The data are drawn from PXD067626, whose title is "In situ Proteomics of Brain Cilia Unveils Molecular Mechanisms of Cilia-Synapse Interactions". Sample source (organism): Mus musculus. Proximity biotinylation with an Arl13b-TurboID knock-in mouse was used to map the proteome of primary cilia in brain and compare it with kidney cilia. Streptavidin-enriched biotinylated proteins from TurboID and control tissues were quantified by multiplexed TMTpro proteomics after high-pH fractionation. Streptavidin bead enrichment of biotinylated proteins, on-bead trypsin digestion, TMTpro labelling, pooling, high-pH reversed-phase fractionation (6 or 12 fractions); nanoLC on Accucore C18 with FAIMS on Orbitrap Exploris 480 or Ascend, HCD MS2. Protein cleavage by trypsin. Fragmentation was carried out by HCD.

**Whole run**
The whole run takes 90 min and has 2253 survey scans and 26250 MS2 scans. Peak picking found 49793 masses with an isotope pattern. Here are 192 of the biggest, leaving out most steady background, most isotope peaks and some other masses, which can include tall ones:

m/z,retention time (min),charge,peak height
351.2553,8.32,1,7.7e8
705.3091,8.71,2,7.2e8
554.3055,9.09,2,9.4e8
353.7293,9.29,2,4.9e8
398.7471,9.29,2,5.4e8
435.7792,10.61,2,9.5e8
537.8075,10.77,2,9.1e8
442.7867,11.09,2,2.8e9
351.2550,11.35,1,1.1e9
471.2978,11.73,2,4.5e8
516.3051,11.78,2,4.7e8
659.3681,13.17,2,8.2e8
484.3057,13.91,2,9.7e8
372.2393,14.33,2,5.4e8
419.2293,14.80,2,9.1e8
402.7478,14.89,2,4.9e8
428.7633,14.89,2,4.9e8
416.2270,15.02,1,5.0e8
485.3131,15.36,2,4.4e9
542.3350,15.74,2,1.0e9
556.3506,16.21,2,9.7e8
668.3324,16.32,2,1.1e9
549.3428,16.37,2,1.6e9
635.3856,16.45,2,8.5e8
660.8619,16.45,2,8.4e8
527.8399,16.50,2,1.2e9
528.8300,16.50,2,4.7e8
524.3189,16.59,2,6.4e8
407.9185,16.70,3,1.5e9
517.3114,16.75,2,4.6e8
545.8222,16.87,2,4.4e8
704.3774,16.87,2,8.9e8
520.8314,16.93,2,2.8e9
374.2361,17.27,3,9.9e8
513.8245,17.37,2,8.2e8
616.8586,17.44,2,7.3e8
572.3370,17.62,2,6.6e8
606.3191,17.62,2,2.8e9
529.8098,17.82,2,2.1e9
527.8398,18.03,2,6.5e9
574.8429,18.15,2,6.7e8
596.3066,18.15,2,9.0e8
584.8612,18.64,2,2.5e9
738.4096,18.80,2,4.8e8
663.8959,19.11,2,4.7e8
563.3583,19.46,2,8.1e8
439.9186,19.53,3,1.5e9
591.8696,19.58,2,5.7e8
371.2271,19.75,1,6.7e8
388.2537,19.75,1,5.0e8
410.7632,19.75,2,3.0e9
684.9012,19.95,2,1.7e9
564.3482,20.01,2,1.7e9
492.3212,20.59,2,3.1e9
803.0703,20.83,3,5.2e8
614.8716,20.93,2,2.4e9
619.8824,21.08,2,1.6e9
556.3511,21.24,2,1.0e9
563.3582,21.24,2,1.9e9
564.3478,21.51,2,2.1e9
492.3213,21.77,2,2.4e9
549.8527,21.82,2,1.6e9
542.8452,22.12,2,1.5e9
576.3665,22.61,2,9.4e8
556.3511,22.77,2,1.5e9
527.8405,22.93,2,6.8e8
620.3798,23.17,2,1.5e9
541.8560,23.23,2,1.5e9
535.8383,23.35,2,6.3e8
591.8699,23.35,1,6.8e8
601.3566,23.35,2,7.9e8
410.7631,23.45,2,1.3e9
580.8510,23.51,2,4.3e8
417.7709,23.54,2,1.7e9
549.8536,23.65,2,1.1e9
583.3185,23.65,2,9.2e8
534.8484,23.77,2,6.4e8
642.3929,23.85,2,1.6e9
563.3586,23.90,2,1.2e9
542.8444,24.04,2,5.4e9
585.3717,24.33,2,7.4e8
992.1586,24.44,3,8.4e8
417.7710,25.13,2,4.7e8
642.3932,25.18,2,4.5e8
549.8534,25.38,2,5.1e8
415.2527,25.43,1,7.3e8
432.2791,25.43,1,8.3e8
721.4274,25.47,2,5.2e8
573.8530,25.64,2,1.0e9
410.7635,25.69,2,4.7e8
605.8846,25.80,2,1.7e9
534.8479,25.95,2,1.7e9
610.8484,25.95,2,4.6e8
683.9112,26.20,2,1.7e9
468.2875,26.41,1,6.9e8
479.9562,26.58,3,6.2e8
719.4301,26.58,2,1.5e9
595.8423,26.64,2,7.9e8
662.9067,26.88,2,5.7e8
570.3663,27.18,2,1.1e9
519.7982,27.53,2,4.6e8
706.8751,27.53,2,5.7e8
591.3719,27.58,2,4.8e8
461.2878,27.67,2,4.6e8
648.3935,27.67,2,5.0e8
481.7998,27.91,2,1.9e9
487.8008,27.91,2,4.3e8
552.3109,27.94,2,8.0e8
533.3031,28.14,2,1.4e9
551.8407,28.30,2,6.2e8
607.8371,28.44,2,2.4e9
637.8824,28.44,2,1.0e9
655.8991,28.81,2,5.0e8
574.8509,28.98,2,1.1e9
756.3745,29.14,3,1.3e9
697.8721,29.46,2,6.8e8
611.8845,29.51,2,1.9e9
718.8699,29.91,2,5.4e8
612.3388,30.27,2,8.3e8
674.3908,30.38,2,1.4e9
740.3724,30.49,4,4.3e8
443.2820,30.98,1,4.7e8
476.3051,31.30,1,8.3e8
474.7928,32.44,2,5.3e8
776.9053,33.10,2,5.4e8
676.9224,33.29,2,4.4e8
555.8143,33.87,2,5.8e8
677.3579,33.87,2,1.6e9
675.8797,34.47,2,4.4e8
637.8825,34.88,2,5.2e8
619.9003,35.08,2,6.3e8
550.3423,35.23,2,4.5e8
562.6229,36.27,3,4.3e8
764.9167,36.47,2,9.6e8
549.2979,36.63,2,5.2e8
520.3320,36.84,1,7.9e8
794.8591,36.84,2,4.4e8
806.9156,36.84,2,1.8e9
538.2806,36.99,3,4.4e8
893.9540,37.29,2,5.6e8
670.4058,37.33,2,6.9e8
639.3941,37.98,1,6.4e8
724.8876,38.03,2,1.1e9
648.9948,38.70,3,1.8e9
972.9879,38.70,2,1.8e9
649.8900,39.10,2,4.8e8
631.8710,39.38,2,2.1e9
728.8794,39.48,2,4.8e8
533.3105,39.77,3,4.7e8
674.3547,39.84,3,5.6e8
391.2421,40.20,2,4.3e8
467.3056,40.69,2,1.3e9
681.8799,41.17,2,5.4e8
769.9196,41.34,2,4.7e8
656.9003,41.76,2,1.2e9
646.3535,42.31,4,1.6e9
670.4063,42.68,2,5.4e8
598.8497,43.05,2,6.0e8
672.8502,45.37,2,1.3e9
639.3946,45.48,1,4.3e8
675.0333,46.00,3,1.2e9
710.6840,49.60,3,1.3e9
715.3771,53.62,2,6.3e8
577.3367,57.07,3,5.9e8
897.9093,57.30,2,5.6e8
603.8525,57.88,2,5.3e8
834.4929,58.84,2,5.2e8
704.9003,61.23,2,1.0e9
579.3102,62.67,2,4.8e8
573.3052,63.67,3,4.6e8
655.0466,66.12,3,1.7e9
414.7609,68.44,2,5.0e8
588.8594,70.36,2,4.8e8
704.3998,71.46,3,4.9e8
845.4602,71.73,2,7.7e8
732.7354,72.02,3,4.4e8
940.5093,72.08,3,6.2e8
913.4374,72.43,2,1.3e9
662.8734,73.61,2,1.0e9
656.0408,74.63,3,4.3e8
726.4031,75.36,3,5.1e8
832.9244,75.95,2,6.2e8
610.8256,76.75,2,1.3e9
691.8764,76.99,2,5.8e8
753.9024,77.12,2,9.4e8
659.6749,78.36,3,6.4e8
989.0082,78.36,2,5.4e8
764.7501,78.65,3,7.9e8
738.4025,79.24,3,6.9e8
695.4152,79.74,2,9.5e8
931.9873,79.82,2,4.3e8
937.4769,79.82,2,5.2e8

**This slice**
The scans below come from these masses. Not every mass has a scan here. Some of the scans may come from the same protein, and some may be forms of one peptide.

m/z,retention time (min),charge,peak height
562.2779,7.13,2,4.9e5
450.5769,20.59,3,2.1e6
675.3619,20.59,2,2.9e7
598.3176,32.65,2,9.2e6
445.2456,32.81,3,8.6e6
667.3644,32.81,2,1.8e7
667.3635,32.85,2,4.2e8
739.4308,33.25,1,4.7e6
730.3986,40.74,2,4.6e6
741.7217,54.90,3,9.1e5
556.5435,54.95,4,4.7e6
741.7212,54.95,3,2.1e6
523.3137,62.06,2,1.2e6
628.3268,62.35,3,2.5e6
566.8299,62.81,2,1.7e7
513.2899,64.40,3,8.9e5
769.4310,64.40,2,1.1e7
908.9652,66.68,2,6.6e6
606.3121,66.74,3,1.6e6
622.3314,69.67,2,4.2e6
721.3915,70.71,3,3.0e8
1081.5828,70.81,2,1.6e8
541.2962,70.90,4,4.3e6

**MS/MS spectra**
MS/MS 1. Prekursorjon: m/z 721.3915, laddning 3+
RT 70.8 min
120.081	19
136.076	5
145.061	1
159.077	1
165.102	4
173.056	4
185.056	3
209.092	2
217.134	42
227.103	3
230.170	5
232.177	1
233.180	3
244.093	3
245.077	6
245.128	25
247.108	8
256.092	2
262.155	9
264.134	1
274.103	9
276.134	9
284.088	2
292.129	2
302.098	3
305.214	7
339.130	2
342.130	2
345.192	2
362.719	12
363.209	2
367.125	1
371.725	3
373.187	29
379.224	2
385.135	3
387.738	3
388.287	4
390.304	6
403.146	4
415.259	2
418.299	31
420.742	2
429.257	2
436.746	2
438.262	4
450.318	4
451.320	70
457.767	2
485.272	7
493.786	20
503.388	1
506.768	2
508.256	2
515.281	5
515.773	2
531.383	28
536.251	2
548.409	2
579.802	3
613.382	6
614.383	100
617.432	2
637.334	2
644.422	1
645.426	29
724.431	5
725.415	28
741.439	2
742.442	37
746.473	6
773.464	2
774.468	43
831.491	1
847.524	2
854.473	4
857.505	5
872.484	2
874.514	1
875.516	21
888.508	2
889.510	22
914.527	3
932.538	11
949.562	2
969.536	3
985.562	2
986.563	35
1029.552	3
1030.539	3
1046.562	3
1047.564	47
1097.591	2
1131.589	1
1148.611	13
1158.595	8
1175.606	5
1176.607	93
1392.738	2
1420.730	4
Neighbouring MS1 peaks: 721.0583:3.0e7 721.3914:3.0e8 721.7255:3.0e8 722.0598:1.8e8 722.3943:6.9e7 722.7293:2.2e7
Call: (+304.21)-LLNETGDEPFQYK(+304.21), probability 0.99
From: Glutamine synthetase (Glul, P15105)
Fragment assignments: 120.08 (imm F) | 136.08 (imm Y) | 145.06 (int(GD-CO)) | 159.08 (int(TG)) | 173.06 (int(GD)) | 209.09 (int(EP-H2O)) | 217.13 (int(PF-CO)) | 227.10 (int(EP)) | 244.09 (int(NE)) | 245.08 (int(DE)) | 245.13 (int(PF)) | 256.09 (int(TGD-H2O)) | 264.13 (int(QY-CO)) | 274.10 (int(TGD)) | 276.13 (int(FQ)) | 284.09 (int(GDE-H2O)) | 292.13 (int(QY)) | 302.10 (int(GDE)) | 305.21 (tag ion) | 342.13 (int(DEP)) | 363.21 (y3-NH3²⁺) | 371.73 (y3²⁺) | 373.19 (int(PFQ)) | 390.30 (a1) | 403.15 (int(ETGD)) | 418.30 (b1) | 436.75 (y4-NH3²⁺) | 451.32 (y1) | 485.27 (y5-NH3²⁺) | 493.79 (y5²⁺) | 503.39 (a2) | 531.38 (b2) | 536.25 (int(PFQY)) | 614.38 (y2) | 617.43 (a3) | 645.43 (b3) | 724.43 (y3-H2O) | 725.42 (y3-NH3) | 742.44 (y3) | 746.47 (a4) | 774.47 (b4) | 847.52 (a5) | 857.51 (b5-H2O) | 872.48 (y4-NH3) | 875.52 (b5) | 889.51 (y4) | 914.53 (b6-H2O) | 932.54 (b6) | 969.54 (y5-NH3) | 986.56 (y5) | 1029.55 (b7-H2O) | 1030.54 (b7-NH3) | 1047.56 (b7) | 1097.59 (y6-H2O) | 1148.61 (a8) | 1158.60 (b8-H2O) | 1176.61 (b8) | 1392.74 (a10) | 1420.73 (b10)

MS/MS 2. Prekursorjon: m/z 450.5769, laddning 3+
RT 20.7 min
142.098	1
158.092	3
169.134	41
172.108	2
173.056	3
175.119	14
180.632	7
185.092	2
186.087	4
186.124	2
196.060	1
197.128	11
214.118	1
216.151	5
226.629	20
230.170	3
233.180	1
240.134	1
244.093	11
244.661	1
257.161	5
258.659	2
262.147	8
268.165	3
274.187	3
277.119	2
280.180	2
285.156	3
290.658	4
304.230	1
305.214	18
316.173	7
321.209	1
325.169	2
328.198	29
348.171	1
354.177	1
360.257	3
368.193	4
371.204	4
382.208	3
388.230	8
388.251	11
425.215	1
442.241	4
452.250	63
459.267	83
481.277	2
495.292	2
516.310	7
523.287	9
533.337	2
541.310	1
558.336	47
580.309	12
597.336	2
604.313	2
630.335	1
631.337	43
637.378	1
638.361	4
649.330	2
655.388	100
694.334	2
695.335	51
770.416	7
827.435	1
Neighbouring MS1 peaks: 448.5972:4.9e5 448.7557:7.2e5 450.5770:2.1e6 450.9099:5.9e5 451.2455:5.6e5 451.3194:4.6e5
Call: (+304.21)-M(+15.99)AGDPVANVR, probability 0.99
From: Serine/threonine-protein phosphatase 2A 65 kDa regulatory subunit A alpha isoform (Ppp2r1a, Q76MZ3)
Fragment assignments: 158.09 (y1-NH3) | 169.13 (int(PV-CO)) | 173.06 (int(GD)) | 175.12 (y1) | 186.09 (int(AN)) | 186.12 (int(NV-CO)) | 197.13 (int(PV)) | 214.12 (int(NV)) | 244.09 (int(AGD)) | 257.16 (y2-NH3) | 268.17 (int(PVA)) | 274.19 (y2) | 285.16 (int(VAN)) | 305.21 (tag ion) | 328.20 (y6²⁺) | 371.20 (y3-NH3) | 382.21 (int(PVAN)) | 388.23 (y3) | 442.24 (y4-NH3) | 452.25 (b1) | 459.27 (y4) | 481.28 (int(PVANV)) | 495.29 (a2) | 516.31 (b3-CH4SO) | 523.29 (b2) | 541.31 (y5-NH3) | 558.34 (y5) | 580.31 (b3) | 631.34 (b4-CH4SO) | 638.36 (y6-NH3) | 655.39 (y6) | 695.34 (b4) | 770.42 (y7) | 827.44 (y8)

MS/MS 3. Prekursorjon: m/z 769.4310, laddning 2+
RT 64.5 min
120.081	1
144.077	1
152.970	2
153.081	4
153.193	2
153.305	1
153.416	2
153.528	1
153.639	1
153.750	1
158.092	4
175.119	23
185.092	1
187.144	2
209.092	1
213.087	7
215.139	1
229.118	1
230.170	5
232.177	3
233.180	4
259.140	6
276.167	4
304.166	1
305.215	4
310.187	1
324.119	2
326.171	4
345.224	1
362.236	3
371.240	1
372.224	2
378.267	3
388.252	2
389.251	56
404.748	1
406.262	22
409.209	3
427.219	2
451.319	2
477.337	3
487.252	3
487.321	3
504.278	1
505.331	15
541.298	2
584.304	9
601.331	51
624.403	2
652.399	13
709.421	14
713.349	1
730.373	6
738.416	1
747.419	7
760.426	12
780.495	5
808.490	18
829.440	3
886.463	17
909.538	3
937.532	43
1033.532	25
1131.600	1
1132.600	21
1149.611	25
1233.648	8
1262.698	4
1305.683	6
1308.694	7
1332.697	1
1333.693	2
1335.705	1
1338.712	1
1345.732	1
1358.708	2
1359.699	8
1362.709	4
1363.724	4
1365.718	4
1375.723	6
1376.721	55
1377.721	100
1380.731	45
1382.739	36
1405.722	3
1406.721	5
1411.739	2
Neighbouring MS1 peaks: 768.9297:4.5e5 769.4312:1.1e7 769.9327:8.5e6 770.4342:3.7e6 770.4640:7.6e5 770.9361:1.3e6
Call: (+304.21)-TVFGVEPDLTR, probability 0.99
From: Cytosolic non-specific dipeptidase (Cndp2, Q9D1A2)
Fragment assignments: 120.08 (imm F) | 158.09 (y1-NH3) | 175.12 (y1) | 185.09 (int(PD-CO)) | 187.14 (int(LT-CO)) | 213.09 (int(PD)) | 215.14 (int(LT)) | 229.12 (int(VE)) | 259.14 (y2-NH3) | 276.17 (y2) | 304.17 (int(VFG)) | 305.22 (tag ion) | 326.17 (int(VEP)) | 371.24 (y3-H2O) | 372.22 (y3-NH3) | 378.27 (a1) | 389.25 (y3) | 406.26 (b1) | 427.22 (int(PDLT)) | 477.34 (a2) | 487.25 (y4-NH3) | 487.32 (b2-H2O) | 504.28 (y4) | 505.33 (b2) | 584.30 (y5-NH3) | 601.33 (y5) | 624.40 (a3) | 652.40 (b3) | 709.42 (b4) | 713.35 (y6-NH3) | 730.37 (y6) | 760.43 (precursor-H2O²⁺) | 780.50 (a5) | 808.49 (b5) | 829.44 (y7) | 886.46 (y8) | 909.54 (a6) | 937.53 (b6) | 1033.53 (y9) | 1131.60 (b8-H2O) | 1132.60 (y10) | 1149.61 (b8) | 1262.70 (b9) | 1345.73 (b10-H2O)

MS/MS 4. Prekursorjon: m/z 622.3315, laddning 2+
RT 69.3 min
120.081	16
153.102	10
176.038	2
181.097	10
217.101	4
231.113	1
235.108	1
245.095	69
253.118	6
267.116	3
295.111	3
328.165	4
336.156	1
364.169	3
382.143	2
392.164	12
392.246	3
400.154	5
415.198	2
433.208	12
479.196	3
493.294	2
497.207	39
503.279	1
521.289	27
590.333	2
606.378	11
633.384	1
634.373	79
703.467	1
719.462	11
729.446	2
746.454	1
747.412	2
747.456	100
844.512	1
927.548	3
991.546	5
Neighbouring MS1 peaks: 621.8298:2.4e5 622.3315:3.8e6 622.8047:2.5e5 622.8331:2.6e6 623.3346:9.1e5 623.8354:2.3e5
Call: (+304.21)-SEIIPM(+15.99)FS, probability 0.99
From: Serine/threonine-protein phosphatase 2A 65 kDa regulatory subunit A alpha isoform (Ppp2r1a, Q76MZ3)
Fragment assignments: 120.08 (imm F) | 217.10 (int(PM(+15.99)-CO)) | 235.11 (y2-H2O) | 245.10 (int(PM(+15.99))) | 253.12 (y2) | 267.12 (int(M(+15.99)F-CO)) | 295.11 (int(M(+15.99)F)) | 336.16 (y3-CH4SO) | 382.14 (y3-H2O) | 392.16 (int(PM(+15.99)F)) | 392.25 (b1) | 400.15 (y3) | 433.21 (y4-CH4SO) | 479.20 (y4-H2O) | 493.29 (a2) | 497.21 (y4) | 503.28 (b2-H2O) | 521.29 (b2) | 590.33 (precursor-CH4SO²⁺) | 606.38 (a3) | 634.37 (b3) | 719.46 (a4) | 729.45 (b4-H2O) | 747.46 (b4) | 844.51 (b5) | 927.55 (b6-CH4SO) | 991.55 (b6)

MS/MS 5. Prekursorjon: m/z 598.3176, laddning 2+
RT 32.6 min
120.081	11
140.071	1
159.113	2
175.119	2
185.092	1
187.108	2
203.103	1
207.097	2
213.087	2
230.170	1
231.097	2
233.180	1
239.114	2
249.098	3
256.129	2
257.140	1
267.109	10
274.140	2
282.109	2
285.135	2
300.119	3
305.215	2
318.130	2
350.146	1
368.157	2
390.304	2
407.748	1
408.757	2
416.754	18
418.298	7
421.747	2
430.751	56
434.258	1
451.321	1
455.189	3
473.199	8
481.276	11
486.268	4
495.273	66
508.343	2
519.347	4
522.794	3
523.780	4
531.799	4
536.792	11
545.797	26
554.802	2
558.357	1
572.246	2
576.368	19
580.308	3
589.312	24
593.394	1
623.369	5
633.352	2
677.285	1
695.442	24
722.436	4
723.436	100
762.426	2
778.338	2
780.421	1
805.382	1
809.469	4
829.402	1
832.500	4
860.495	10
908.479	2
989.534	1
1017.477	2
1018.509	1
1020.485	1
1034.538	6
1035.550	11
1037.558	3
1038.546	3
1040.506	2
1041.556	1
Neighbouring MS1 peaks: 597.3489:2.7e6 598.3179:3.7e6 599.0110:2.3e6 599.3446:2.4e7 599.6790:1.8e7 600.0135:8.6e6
Call: (+304.21)-LTGFHETS, probability 0.99
From: Glutamine synthetase (Glul, P15105)
Fragment assignments: 120.08 (imm F) | 203.10 (int(ET-CO)) | 207.10 (y2) | 213.09 (int(ET-H2O)) | 231.10 (int(ET)) | 239.11 (int(HE-CO)) | 249.10 (int(HE-H2O)) | 257.14 (int(FH-CO)) | 267.11 (int(HE)) | 285.14 (int(FH)) | 305.22 (tag ion) | 318.13 (y3-H2O) | 350.15 (int(HET-H2O)) | 368.16 (int(HET)) | 390.30 (a1) | 418.30 (b1) | 421.75 (b5-H2O²⁺) | 430.75 (b5²⁺) | 455.19 (y4-H2O) | 473.20 (y4) | 486.27 (b6-H2O²⁺) | 495.27 (b6²⁺) | 519.35 (b2) | 536.79 (b7-H2O²⁺) | 545.80 (b7²⁺) | 558.36 (b3-H2O) | 576.37 (b3) | 589.31 (precursor-H2O²⁺) | 677.29 (y6) | 695.44 (a4) | 723.44 (b4) | 778.34 (y7) | 832.50 (a5) | 860.50 (b5) | 989.53 (b6)

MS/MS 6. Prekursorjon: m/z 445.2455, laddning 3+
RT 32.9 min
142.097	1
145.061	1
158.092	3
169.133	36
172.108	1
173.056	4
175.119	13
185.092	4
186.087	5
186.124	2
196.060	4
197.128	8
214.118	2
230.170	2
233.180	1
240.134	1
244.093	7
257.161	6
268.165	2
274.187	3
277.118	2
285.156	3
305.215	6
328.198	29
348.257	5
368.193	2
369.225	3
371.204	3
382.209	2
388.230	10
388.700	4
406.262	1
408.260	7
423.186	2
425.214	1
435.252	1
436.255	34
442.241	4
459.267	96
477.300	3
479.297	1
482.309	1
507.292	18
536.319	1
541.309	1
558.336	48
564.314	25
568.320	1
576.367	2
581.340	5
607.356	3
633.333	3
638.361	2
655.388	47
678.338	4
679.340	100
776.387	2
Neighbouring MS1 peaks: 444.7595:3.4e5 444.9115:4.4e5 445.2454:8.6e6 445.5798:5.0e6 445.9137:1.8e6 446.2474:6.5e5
Against scan 2, this peptide measures about 15.99 Da lighter. Shared peaks include scan 2's y1, y2, y3, y4, y5, y6 and y6²⁺. Moved by the same mass: scan 2's b1 to 436.26, b2 to 507.29, b3 to 564.31, b4 to 679.34.
Call: (+304.21)-MAGDPVANVR, probability 0.99
From: Serine/threonine-protein phosphatase 2A 65 kDa regulatory subunit A alpha isoform (Ppp2r1a, Q76MZ3)
Fragment assignments: 145.06 (int(GD-CO)) | 158.09 (y1-NH3) | 169.13 (int(PV-CO)) | 173.06 (int(GD)) | 175.12 (y1) | 186.09 (int(AN)) | 186.12 (int(NV-CO)) | 197.13 (int(PV)) | 214.12 (int(NV)) | 244.09 (int(AGD)) | 257.16 (y2-NH3) | 268.17 (int(PVA)) | 274.19 (y2) | 285.16 (int(VAN)) | 305.22 (tag ion) | 328.20 (y6²⁺) | 371.20 (y3-NH3) | 382.21 (int(PVAN)) | 388.23 (y3) | 408.26 (a1) | 436.26 (b1) | 442.24 (y4-NH3) | 459.27 (y4) | 479.30 (a2) | 507.29 (b2) | 536.32 (a3) | 541.31 (y5-NH3) | 558.34 (y5) | 564.31 (b3) | 638.36 (y6-NH3) | 655.39 (y6) | 679.34 (b4) | 776.39 (b5)

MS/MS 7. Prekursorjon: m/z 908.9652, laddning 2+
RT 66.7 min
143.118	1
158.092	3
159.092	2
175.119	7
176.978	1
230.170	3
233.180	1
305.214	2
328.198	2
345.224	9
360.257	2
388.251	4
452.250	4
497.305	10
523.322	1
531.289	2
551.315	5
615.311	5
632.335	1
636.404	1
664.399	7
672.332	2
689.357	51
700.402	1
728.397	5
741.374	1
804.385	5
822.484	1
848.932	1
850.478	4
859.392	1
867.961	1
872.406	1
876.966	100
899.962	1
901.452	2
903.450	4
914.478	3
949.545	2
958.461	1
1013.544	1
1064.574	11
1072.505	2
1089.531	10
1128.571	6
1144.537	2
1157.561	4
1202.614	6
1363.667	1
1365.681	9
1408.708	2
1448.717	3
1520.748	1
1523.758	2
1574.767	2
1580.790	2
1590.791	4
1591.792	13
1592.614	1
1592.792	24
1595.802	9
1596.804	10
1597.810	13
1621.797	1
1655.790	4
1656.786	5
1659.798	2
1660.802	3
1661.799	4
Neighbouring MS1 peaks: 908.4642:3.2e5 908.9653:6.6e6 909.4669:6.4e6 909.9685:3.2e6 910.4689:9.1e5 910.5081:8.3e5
Call: (+304.21)-M(+15.99)YIWVDGTGEGLR, probability 0.99
From: Glutamine synthetase (Glul, P15105)
Fragment assignments: 158.09 (y1-NH3) | 159.09 (imm W) | 175.12 (y1) | 305.21 (tag ion) | 328.20 (y3-NH3) | 345.22 (y3) | 452.25 (b1) | 531.29 (y5) | 551.32 (b2-CH4SO) | 615.31 (b2) | 632.34 (y6) | 664.40 (b3-CH4SO) | 672.33 (y7-NH3) | 689.36 (y7) | 700.40 (a3) | 728.40 (b3) | 804.39 (y8) | 850.48 (b4-CH4SO) | 876.97 (precursor-CH4SO²⁺) | 899.96 (precursor-H2O²⁺) | 903.45 (y9) | 914.48 (b4) | 949.55 (b5-CH4SO) | 1013.54 (b5) | 1064.57 (b6-CH4SO) | 1072.51 (y10-NH3) | 1089.53 (y10) | 1128.57 (b6) | 1202.61 (y11) | 1365.68 (y12) | 1408.71 (b10-CH4SO)

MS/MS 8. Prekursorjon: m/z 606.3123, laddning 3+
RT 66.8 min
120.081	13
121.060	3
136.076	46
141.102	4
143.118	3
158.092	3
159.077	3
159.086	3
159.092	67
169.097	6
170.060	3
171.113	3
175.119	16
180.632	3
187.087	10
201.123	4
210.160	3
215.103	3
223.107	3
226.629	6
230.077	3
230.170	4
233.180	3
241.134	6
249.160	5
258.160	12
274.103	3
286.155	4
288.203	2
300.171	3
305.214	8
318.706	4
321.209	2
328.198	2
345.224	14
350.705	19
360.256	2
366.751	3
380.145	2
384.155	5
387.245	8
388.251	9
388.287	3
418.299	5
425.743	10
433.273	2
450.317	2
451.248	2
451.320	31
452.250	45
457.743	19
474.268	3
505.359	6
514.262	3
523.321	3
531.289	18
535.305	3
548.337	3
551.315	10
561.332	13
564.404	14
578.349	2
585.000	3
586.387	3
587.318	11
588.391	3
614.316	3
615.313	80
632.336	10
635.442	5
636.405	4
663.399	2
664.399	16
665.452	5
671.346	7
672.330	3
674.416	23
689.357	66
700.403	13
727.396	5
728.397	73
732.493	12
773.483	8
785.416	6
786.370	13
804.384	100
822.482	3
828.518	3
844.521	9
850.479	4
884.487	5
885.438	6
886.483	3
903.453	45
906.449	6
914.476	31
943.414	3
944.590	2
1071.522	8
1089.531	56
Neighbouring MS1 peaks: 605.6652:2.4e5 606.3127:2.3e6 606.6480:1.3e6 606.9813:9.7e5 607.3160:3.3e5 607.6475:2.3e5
The same neutral mass as scan 7, in a different charge state and at about the same time. Shared peaks include that scan's y1, y3, y5, y6, y7, y8, y9 and y10.
Call: (+304.21)-M(+15.99)YIWVDGTGEGLR, probability 0.99
From: Glutamine synthetase (Glul, P15105)
Fragment assignments: 136.08 (imm Y) | 143.12 (int(GL-CO)) | 158.09 (y1-NH3) | 159.08 (int(GT)) | 159.09 (imm W) | 171.11 (int(GL)) | 175.12 (y1) | 215.10 (int(VD)) | 258.16 (int(WV-CO)) | 274.10 (int(DGT)) | 286.16 (int(WV)) | 288.20 (y2) | 300.17 (int(IW)) | 305.21 (tag ion) | 328.20 (y3-NH3) | 345.22 (y3) | 452.25 (b1) | 474.27 (y4) | 514.26 (y5-NH3) | 531.29 (y5) | 551.32 (b2-CH4SO) | 587.32 (a2) | 615.31 (b2) | 632.34 (y6) | 664.40 (b3-CH4SO) | 671.35 (y7-H2O) | 672.33 (y7-NH3) | 689.36 (y7) | 700.40 (a3) | 728.40 (b3) | 786.37 (y8-H2O) | 804.38 (y8) | 850.48 (b4-CH4SO) | 885.44 (y9-H2O) | 886.48 (a4) | 903.45 (y9) | 914.48 (b4) | 1071.52 (y10-H2O) | 1089.53 (y10)

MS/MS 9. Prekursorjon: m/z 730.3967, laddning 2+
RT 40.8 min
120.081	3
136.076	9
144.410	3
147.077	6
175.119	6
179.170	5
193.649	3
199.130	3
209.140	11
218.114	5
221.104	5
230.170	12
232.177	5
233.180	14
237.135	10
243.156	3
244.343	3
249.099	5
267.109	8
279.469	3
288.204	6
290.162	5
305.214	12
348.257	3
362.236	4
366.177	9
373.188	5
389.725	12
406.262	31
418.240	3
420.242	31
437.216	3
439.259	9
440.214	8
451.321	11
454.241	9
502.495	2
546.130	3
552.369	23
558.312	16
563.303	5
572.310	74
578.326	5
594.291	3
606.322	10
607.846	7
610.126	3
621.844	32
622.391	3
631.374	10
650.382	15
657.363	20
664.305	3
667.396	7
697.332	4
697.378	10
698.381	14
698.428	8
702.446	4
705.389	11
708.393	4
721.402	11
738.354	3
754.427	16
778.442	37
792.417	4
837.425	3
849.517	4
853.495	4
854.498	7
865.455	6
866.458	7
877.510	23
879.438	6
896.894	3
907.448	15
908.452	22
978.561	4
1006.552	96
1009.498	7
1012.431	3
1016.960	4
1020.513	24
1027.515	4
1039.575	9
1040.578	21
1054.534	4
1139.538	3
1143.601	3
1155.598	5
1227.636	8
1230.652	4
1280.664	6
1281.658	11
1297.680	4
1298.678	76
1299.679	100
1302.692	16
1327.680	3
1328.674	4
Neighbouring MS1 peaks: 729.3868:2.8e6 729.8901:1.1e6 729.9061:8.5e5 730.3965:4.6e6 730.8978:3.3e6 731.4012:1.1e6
Call: (+304.21)-TPFQVEHVAQ, probability 0.99
From: m7GpppX diphosphatase (Dcps, Q9DAR7)
Fragment assignments: 120.08 (imm F) | 147.08 (y1) | 218.11 (y2) | 305.21 (tag ion) | 366.18 (int(VEH)) | 373.19 (int(PFQ)) | 406.26 (b1) | 437.22 (y4-NH3) | 454.24 (y4) | 563.30 (b7-H2O²⁺) | 572.31 (b7²⁺) | 621.84 (b8²⁺) | 622.39 (a3) | 650.38 (b3) | 657.36 (b9²⁺) | 738.35 (int(PFQVEH)) | 778.44 (b4) | 849.52 (a5) | 877.51 (b5) | 978.56 (a6) | 1006.55 (b6) | 1054.53 (y9)

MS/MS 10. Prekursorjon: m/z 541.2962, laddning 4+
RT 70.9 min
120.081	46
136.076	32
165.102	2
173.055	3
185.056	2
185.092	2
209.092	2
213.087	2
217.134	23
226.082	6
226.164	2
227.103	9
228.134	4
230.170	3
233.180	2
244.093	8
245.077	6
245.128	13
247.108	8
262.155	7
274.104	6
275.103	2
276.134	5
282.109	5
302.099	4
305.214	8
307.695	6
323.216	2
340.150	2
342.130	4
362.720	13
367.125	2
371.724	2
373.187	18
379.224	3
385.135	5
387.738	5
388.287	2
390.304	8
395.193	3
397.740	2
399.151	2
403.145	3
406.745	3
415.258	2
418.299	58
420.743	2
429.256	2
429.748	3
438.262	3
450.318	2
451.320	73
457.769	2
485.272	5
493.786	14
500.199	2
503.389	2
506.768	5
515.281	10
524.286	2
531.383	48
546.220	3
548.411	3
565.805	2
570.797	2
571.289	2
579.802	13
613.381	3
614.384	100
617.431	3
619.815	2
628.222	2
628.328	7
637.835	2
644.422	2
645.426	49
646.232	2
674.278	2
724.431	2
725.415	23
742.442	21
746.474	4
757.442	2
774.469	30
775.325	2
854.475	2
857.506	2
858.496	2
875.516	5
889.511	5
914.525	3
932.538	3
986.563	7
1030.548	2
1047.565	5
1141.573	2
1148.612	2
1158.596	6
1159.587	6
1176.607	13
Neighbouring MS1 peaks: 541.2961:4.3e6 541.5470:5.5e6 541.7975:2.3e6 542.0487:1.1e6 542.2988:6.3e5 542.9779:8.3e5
The same neutral mass as scan 1, at another charge and at about the same time. The peaks in common include that scan's b8, y1, y2, y3, y3²⁺, y4, y5 and y5²⁺.
Call: (+304.21)-LLNETGDEPFQYK(+304.21), probability 0.99
From: Glutamine synthetase (Glul, P15105)
Fragment assignments: 120.08 (imm F) | 136.08 (imm Y) | 173.06 (int(GD)) | 209.09 (int(EP-H2O)) | 217.13 (int(PF-CO)) | 226.08 (int(NE-H2O)) | 226.16 (y1²⁺) | 227.10 (int(EP)) | 228.13 (int(LN)) | 244.09 (int(NE)) | 245.08 (int(DE)) | 245.13 (int(PF)) | 274.10 (int(TGD)) | 276.13 (int(FQ)) | 302.10 (int(GDE)) | 305.21 (tag ion) | 307.70 (y2²⁺) | 342.13 (int(DEP)) | 371.72 (y3²⁺) | 373.19 (int(PFQ)) | 390.30 (a1) | 399.15 (int(GDEP)) | 403.15 (int(ETGD)) | 418.30 (b1) | 451.32 (y1) | 485.27 (y5-NH3²⁺) | 493.79 (y5²⁺) | 503.39 (a2) | 531.38 (b2) | 614.38 (y2) | 617.43 (a3) | 645.43 (b3) | 724.43 (y3-H2O) | 725.42 (y3-NH3) | 742.44 (y3) | 746.47 (a4) | 757.44 (b4-NH3) | 774.47 (b4) | 857.51 (b5-H2O) | 858.50 (b5-NH3) | 875.52 (b5) | 889.51 (y4) | 914.53 (b6-H2O) | 932.54 (b6) | 986.56 (y5) | 1047.57 (b7) | 1148.61 (a8) | 1158.60 (b8-H2O) | 1159.59 (b8-NH3) | 1176.61 (b8)

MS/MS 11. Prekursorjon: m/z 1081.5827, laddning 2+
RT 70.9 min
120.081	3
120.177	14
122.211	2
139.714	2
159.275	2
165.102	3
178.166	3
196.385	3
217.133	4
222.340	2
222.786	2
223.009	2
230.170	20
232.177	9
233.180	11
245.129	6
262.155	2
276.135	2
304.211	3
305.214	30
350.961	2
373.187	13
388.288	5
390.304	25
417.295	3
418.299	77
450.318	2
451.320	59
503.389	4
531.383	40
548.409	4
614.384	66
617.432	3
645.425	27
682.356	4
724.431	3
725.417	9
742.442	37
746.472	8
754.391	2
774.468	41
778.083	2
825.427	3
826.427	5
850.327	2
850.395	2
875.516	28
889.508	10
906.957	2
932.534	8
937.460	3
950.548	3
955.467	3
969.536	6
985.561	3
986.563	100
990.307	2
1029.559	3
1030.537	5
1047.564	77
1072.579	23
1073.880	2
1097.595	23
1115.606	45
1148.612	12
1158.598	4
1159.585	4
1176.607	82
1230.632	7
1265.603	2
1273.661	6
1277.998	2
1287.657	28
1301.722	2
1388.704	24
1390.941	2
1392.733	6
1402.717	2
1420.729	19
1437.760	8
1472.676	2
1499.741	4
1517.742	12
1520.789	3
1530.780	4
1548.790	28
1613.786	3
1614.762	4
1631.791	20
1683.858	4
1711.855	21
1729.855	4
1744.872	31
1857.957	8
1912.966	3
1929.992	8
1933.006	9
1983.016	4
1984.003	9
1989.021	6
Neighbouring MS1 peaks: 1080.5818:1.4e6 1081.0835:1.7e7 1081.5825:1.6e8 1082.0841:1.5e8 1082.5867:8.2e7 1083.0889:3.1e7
The same neutral mass as scan 1, in a different charge state and at about the same time. The peaks in common include scan 1's b7, b8, b10, y1, y2, y3, y4 and y5.
Call: (+304.21)-LLNETGDEPFQYK(+304.21), probability 0.99
From: Glutamine synthetase (Glul, P15105)
Fragment assignments: 120.08 (imm F) | 217.13 (int(PF-CO)) | 245.13 (int(PF)) | 276.14 (int(FQ)) | 305.21 (tag ion) | 373.19 (int(PFQ)) | 390.30 (a1) | 418.30 (b1) | 451.32 (y1) | 503.39 (a2) | 531.38 (b2) | 614.38 (y2) | 617.43 (a3) | 645.43 (b3) | 724.43 (y3-H2O) | 725.42 (y3-NH3) | 742.44 (y3) | 746.47 (a4) | 774.47 (b4) | 875.52 (b5) | 889.51 (y4) | 932.53 (b6) | 969.54 (y5-NH3) | 986.56 (y5) | 1029.56 (b7-H2O) | 1030.54 (b7-NH3) | 1047.56 (b7) | 1072.58 (precursor-H2O²⁺) | 1097.60 (y6-H2O) | 1115.61 (y6) | 1148.61 (a8) | 1158.60 (b8-H2O) | 1159.59 (b8-NH3) | 1176.61 (b8) | 1230.63 (y7) | 1273.66 (b9) | 1287.66 (y8) | 1388.70 (y9) | 1392.73 (a10) | 1402.72 (b10-H2O) | 1420.73 (b10) | 1499.74 (y10-H2O) | 1517.74 (y10) | 1520.79 (a11) | 1530.78 (b11-H2O) | 1548.79 (b11) | 1613.79 (y11-H2O) | 1614.76 (y11-NH3) | 1631.79 (y11) | 1683.86 (a12) | 1711.86 (b12) | 1744.87 (y12)

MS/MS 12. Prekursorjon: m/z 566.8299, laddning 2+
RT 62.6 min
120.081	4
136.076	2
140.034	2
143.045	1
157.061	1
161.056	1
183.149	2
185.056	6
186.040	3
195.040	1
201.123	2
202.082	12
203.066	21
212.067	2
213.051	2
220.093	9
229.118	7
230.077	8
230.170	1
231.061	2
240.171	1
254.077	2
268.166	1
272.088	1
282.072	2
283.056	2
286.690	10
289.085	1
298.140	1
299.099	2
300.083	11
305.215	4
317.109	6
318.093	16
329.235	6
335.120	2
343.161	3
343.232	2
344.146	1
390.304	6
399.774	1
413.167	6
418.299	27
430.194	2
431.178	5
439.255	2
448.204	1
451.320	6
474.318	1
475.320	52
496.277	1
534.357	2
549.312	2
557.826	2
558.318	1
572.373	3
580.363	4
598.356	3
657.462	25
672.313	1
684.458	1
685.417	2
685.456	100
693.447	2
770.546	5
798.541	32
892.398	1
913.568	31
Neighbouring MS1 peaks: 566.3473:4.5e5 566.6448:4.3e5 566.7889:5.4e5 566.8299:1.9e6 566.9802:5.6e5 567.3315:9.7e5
Call: (+304.21)-IGPILDNS, probability 0.99
From: Serine/threonine-protein phosphatase 2A 65 kDa regulatory subunit A alpha isoform (Ppp2r1a, Q76MZ3)
Fragment assignments: 201.12 (int(LD-CO)) | 202.08 (y2-H2O) | 203.07 (y2-NH3) | 220.09 (y2) | 229.12 (int(LD)) | 230.08 (int(DN)) | 268.17 (int(GPI)) | 305.22 (tag ion) | 317.11 (y3-H2O) | 318.09 (y3-NH3) | 335.12 (y3) | 343.16 (int(LDN)) | 390.30 (a1) | 418.30 (b1) | 430.19 (y4-H2O) | 431.18 (y4-NH3) | 439.26 (int(PILD)) | 448.20 (y4) | 475.32 (b2) | 557.83 (precursor-H2O²⁺) | 558.32 (precursor-NH3²⁺) | 572.37 (b3) | 657.46 (a4) | 685.46 (b4) | 770.55 (a5) | 798.54 (b5) | 913.57 (b6)

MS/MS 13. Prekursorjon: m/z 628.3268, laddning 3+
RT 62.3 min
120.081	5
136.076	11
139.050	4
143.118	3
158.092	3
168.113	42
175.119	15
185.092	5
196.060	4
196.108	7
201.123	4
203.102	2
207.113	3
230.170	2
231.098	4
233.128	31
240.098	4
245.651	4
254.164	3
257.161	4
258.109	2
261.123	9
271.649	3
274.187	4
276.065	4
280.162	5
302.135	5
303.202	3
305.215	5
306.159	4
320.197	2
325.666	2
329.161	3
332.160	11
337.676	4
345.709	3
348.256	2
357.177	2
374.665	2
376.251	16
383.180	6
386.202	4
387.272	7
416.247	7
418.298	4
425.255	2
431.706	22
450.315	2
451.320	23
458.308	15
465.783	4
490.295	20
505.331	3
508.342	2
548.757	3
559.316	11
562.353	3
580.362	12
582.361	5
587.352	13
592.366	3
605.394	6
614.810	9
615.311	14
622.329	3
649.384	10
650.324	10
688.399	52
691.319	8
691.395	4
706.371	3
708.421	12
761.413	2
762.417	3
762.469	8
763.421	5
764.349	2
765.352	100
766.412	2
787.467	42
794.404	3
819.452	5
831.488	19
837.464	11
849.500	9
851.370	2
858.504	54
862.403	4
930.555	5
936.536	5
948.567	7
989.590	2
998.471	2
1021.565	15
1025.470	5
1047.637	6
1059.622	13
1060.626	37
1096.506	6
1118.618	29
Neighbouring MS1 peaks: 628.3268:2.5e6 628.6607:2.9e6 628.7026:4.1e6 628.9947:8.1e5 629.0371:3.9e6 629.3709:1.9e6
Call: (+304.21)-ANC(+57.02)DPYAVTEAIVR, probability 0.99
From: Glutamine synthetase (Glul, P15105)
Fragment assignments: 136.08 (imm Y) | 158.09 (y1-NH3) | 175.12 (y1) | 201.12 (int(VT)) | 203.10 (int(TE-CO)) | 231.10 (int(TE)) | 233.13 (int(PY-CO)) | 257.16 (y2-NH3) | 261.12 (int(PY)) | 274.19 (y2) | 276.07 (int(C(+57.02)D)) | 302.14 (int(TEA)) | 305.22 (tag ion) | 332.16 (int(PYA)) | 348.26 (a1) | 376.25 (b1) | 387.27 (y3) | 458.31 (y4) | 490.30 (b2) | 587.35 (y5) | 622.33 (precursor-H2O³⁺) | 650.32 (b3) | 688.40 (y6) | 765.35 (b4) | 787.47 (y7) | 858.50 (y8) | 862.40 (b5) | 1021.57 (y9) | 1025.47 (b6) | 1096.51 (b7) | 1118.62 (y10)

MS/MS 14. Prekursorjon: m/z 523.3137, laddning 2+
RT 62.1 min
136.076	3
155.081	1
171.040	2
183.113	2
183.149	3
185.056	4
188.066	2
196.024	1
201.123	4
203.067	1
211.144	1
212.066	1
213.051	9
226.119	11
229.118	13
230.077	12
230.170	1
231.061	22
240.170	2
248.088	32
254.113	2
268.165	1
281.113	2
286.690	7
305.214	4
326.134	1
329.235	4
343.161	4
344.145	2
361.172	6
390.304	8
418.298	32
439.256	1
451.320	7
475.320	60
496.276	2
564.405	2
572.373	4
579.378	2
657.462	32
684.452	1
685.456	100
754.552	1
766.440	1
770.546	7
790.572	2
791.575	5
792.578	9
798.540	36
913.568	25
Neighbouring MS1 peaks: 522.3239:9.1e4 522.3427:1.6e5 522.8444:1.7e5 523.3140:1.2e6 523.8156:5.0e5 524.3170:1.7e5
Compared with scan 12, the neutral mass is about 87.03 Da lighter. Shared peaks include scan 12's b1, b2, b3, b4, b5 and b6. Moved by the same mass: scan 12's y3 to 248.09 (y2 here), y4 to 361.17 (y3 here).
Call: (+304.21)-IGPILDN, probability 0.99
From: Serine/threonine-protein phosphatase 2A 65 kDa regulatory subunit A alpha isoform (Ppp2r1a, Q76MZ3)
Fragment assignments: 155.08 (int(GP)) | 183.15 (int(PI-CO)) | 201.12 (int(LD-CO)) | 211.14 (int(PI)) | 229.12 (int(LD)) | 230.08 (y2-H2O) | 231.06 (y2-NH3) | 248.09 (y2) | 268.17 (int(GPI)) | 305.21 (tag ion) | 343.16 (y3-H2O) | 344.15 (y3-NH3) | 361.17 (y3) | 390.30 (a1) | 418.30 (b1) | 439.26 (int(PILD)) | 475.32 (b2) | 572.37 (b3) | 657.46 (a4) | 685.46 (b4) | 770.55 (a5) | 798.54 (b5) | 913.57 (b6)

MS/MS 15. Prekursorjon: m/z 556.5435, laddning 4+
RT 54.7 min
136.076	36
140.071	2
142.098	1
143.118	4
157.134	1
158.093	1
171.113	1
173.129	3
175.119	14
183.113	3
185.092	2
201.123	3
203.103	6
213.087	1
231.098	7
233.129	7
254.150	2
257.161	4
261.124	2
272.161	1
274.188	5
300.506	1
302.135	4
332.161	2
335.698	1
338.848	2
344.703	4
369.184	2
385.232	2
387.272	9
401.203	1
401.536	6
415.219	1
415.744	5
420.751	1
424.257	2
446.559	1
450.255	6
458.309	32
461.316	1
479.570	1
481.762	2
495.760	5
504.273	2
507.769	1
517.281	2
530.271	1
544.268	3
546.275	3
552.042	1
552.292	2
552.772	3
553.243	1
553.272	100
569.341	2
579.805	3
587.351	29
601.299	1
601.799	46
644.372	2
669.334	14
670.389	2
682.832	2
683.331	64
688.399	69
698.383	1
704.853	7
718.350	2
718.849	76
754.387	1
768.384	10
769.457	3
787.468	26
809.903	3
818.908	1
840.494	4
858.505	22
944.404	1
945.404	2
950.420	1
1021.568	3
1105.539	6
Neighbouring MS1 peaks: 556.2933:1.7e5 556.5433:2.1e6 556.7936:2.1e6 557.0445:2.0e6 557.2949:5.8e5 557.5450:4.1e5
Relative to scan 13, the neutral mass is about 340.19 Da heavier. Shared peaks include that scan's y2, y3, y4, y5, y6, y7, y8 and y9. Moved by the same mass: that scan's b4 to 1105.54 (b7 here).
Call: (+304.21)-RPSANC(+57.02)DPYAVTEAIVR, probability 0.99
From: Glutamine synthetase (Glul, P15105)
Fragment assignments: 136.08 (imm Y) | 143.12 (int(AV-CO)) | 158.09 (y1-NH3) | 171.11 (int(AV)) | 173.13 (int(VT-CO)) | 175.12 (y1) | 183.11 (int(VT-H2O)) | 185.09 (int(PS)) | 201.12 (int(VT)) | 203.10 (int(TE-CO)) | 213.09 (int(DP)) | 231.10 (int(TE)) | 233.13 (int(PY-CO)) | 254.15 (int(AVT-H2O)) | 257.16 (y2-NH3) | 261.12 (int(PY)) | 272.16 (int(AVT)) | 274.19 (y2) | 302.14 (int(TEA)) | 332.16 (int(PYA)) | 335.70 (y6-H2O²⁺) | 344.70 (y6²⁺) | 385.23 (y7-H2O²⁺) | 387.27 (y3) | 401.20 (int(AVTE)) | 415.22 (int(TEAI)) | 415.74 (b5²⁺) | 420.75 (y8-H2O²⁺) | 458.31 (y4) | 461.32 (b1) | 495.76 (b6²⁺) | 544.27 (b7-H2O²⁺) | 552.04 (precursor-H2O⁴⁺) | 552.29 (precursor-NH3⁴⁺) | 553.27 (b7²⁺) | 569.34 (y5-H2O) | 587.35 (y5) | 601.80 (b8²⁺) | 670.39 (y6-H2O) | 683.33 (b9²⁺) | 688.40 (y6) | 718.85 (b10²⁺) | 768.38 (b11²⁺) | 769.46 (y7-H2O) | 787.47 (y7) | 809.90 (b12-H2O²⁺) | 818.91 (b12²⁺) | 840.49 (y8-H2O) | 858.51 (y8) | 1021.57 (y9) | 1105.54 (b7)

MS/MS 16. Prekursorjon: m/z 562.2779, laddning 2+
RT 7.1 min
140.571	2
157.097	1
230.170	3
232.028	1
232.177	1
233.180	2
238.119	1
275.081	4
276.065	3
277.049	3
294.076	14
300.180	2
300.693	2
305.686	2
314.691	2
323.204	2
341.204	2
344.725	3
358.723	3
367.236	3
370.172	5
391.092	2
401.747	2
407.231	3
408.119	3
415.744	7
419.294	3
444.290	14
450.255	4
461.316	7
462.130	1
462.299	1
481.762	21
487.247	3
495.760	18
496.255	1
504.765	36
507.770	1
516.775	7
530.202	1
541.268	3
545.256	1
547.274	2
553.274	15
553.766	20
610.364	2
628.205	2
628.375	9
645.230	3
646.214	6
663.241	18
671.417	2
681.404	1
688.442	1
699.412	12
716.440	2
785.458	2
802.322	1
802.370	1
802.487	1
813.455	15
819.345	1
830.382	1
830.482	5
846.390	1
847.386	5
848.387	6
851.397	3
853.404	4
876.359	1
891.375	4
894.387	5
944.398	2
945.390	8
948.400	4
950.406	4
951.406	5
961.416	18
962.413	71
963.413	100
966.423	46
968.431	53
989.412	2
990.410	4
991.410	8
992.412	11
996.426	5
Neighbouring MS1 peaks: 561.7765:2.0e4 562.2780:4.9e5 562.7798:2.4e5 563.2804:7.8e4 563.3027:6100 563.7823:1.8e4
Relative to scan 15, the neutral mass is about 1099.60 Da lighter. Shared peaks include that scan's b1, b5²⁺ and b6²⁺.
Call: (+304.21)-RPSANC(+57.02)D, probability 0.85
From: Glutamine synthetase (Glul, P15105)
Fragment assignments: 276.07 (y2-H2O) | 294.08 (y2) | 358.72 (b4²⁺) | 370.17 (int(PSAN)) | 391.09 (y3-NH3) | 407.23 (b5-NH3²⁺) | 408.12 (y3) | 415.74 (b5²⁺) | 461.32 (b1) | 462.13 (y4-NH3) | 487.25 (b6-NH3²⁺) | 495.76 (b6²⁺) | 530.20 (int(PSANC(+57.02))) | 553.27 (precursor-H2O²⁺) | 553.77 (precursor-NH3²⁺) | 628.38 (b3-NH3) | 645.23 (y6-H2O) | 646.21 (y6-NH3) | 663.24 (y6) | 688.44 (a4) | 699.41 (b4-NH3) | 716.44 (b4) | 802.49 (a5) | 813.46 (b5-NH3) | 830.48 (b5)

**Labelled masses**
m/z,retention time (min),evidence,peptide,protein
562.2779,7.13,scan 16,(+304.21)-RPSANC(+57.02)D,Glul
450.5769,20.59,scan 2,(+304.21)-M(+15.99)AGDPVANVR,Ppp2r1a
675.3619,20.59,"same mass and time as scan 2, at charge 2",(+304.21)-M(+15.99)AGDPVANVR,Ppp2r1a
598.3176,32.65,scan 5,(+304.21)-LTGFHETS,Glul
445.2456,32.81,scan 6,(+304.21)-MAGDPVANVR,Ppp2r1a
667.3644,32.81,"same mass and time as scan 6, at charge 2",(+304.21)-MAGDPVANVR,Ppp2r1a
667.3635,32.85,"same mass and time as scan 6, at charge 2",(+304.21)-MAGDPVANVR,Ppp2r1a
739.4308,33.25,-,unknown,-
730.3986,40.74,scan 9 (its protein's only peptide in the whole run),(+304.21)-TPFQVEHVAQ,Dcps (rests on one peptide)
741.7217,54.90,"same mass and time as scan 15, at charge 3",(+304.21)-RPSANC(+57.02)DPYAVTEAIVR,Glul
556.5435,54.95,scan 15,(+304.21)-RPSANC(+57.02)DPYAVTEAIVR,Glul
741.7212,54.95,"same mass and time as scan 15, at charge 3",(+304.21)-RPSANC(+57.02)DPYAVTEAIVR,Glul
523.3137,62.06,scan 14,(+304.21)-IGPILDN,Ppp2r1a
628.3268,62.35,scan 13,(+304.21)-ANC(+57.02)DPYAVTEAIVR,Glul
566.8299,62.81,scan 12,(+304.21)-IGPILDNS,Ppp2r1a
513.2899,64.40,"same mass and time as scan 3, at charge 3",(+304.21)-TVFGVEPDLTR,Cndp2
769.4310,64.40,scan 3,(+304.21)-TVFGVEPDLTR,Cndp2
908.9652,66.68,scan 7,(+304.21)-M(+15.99)YIWVDGTGEGLR,Glul
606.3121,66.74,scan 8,(+304.21)-M(+15.99)YIWVDGTGEGLR,Glul
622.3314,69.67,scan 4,(+304.21)-SEIIPM(+15.99)FS,Ppp2r1a
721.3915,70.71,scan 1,(+304.21)-LLNETGDEPFQYK(+304.21),Glul
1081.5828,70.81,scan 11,(+304.21)-LLNETGDEPFQYK(+304.21),Glul
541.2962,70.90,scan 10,(+304.21)-LLNETGDEPFQYK(+304.21),Glul

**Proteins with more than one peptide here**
- Scans 1, 5, 7, 8, 10, 11, 13, 15 and 16: 6 peptides of Glutamine synthetase (Glul, P15105). These scans cover residues 29-41, 300-307, 341-357 and 360-372 of its 373 residues.
- Scans 2, 4, 6, 12 and 14: 4 peptides of Serine/threonine-protein phosphatase 2A 65 kDa regulatory subunit A alpha isoform (Ppp2r1a, Q76MZ3). These scans cover residues 203-210, 528-537 and 547-554 of its 589 residues.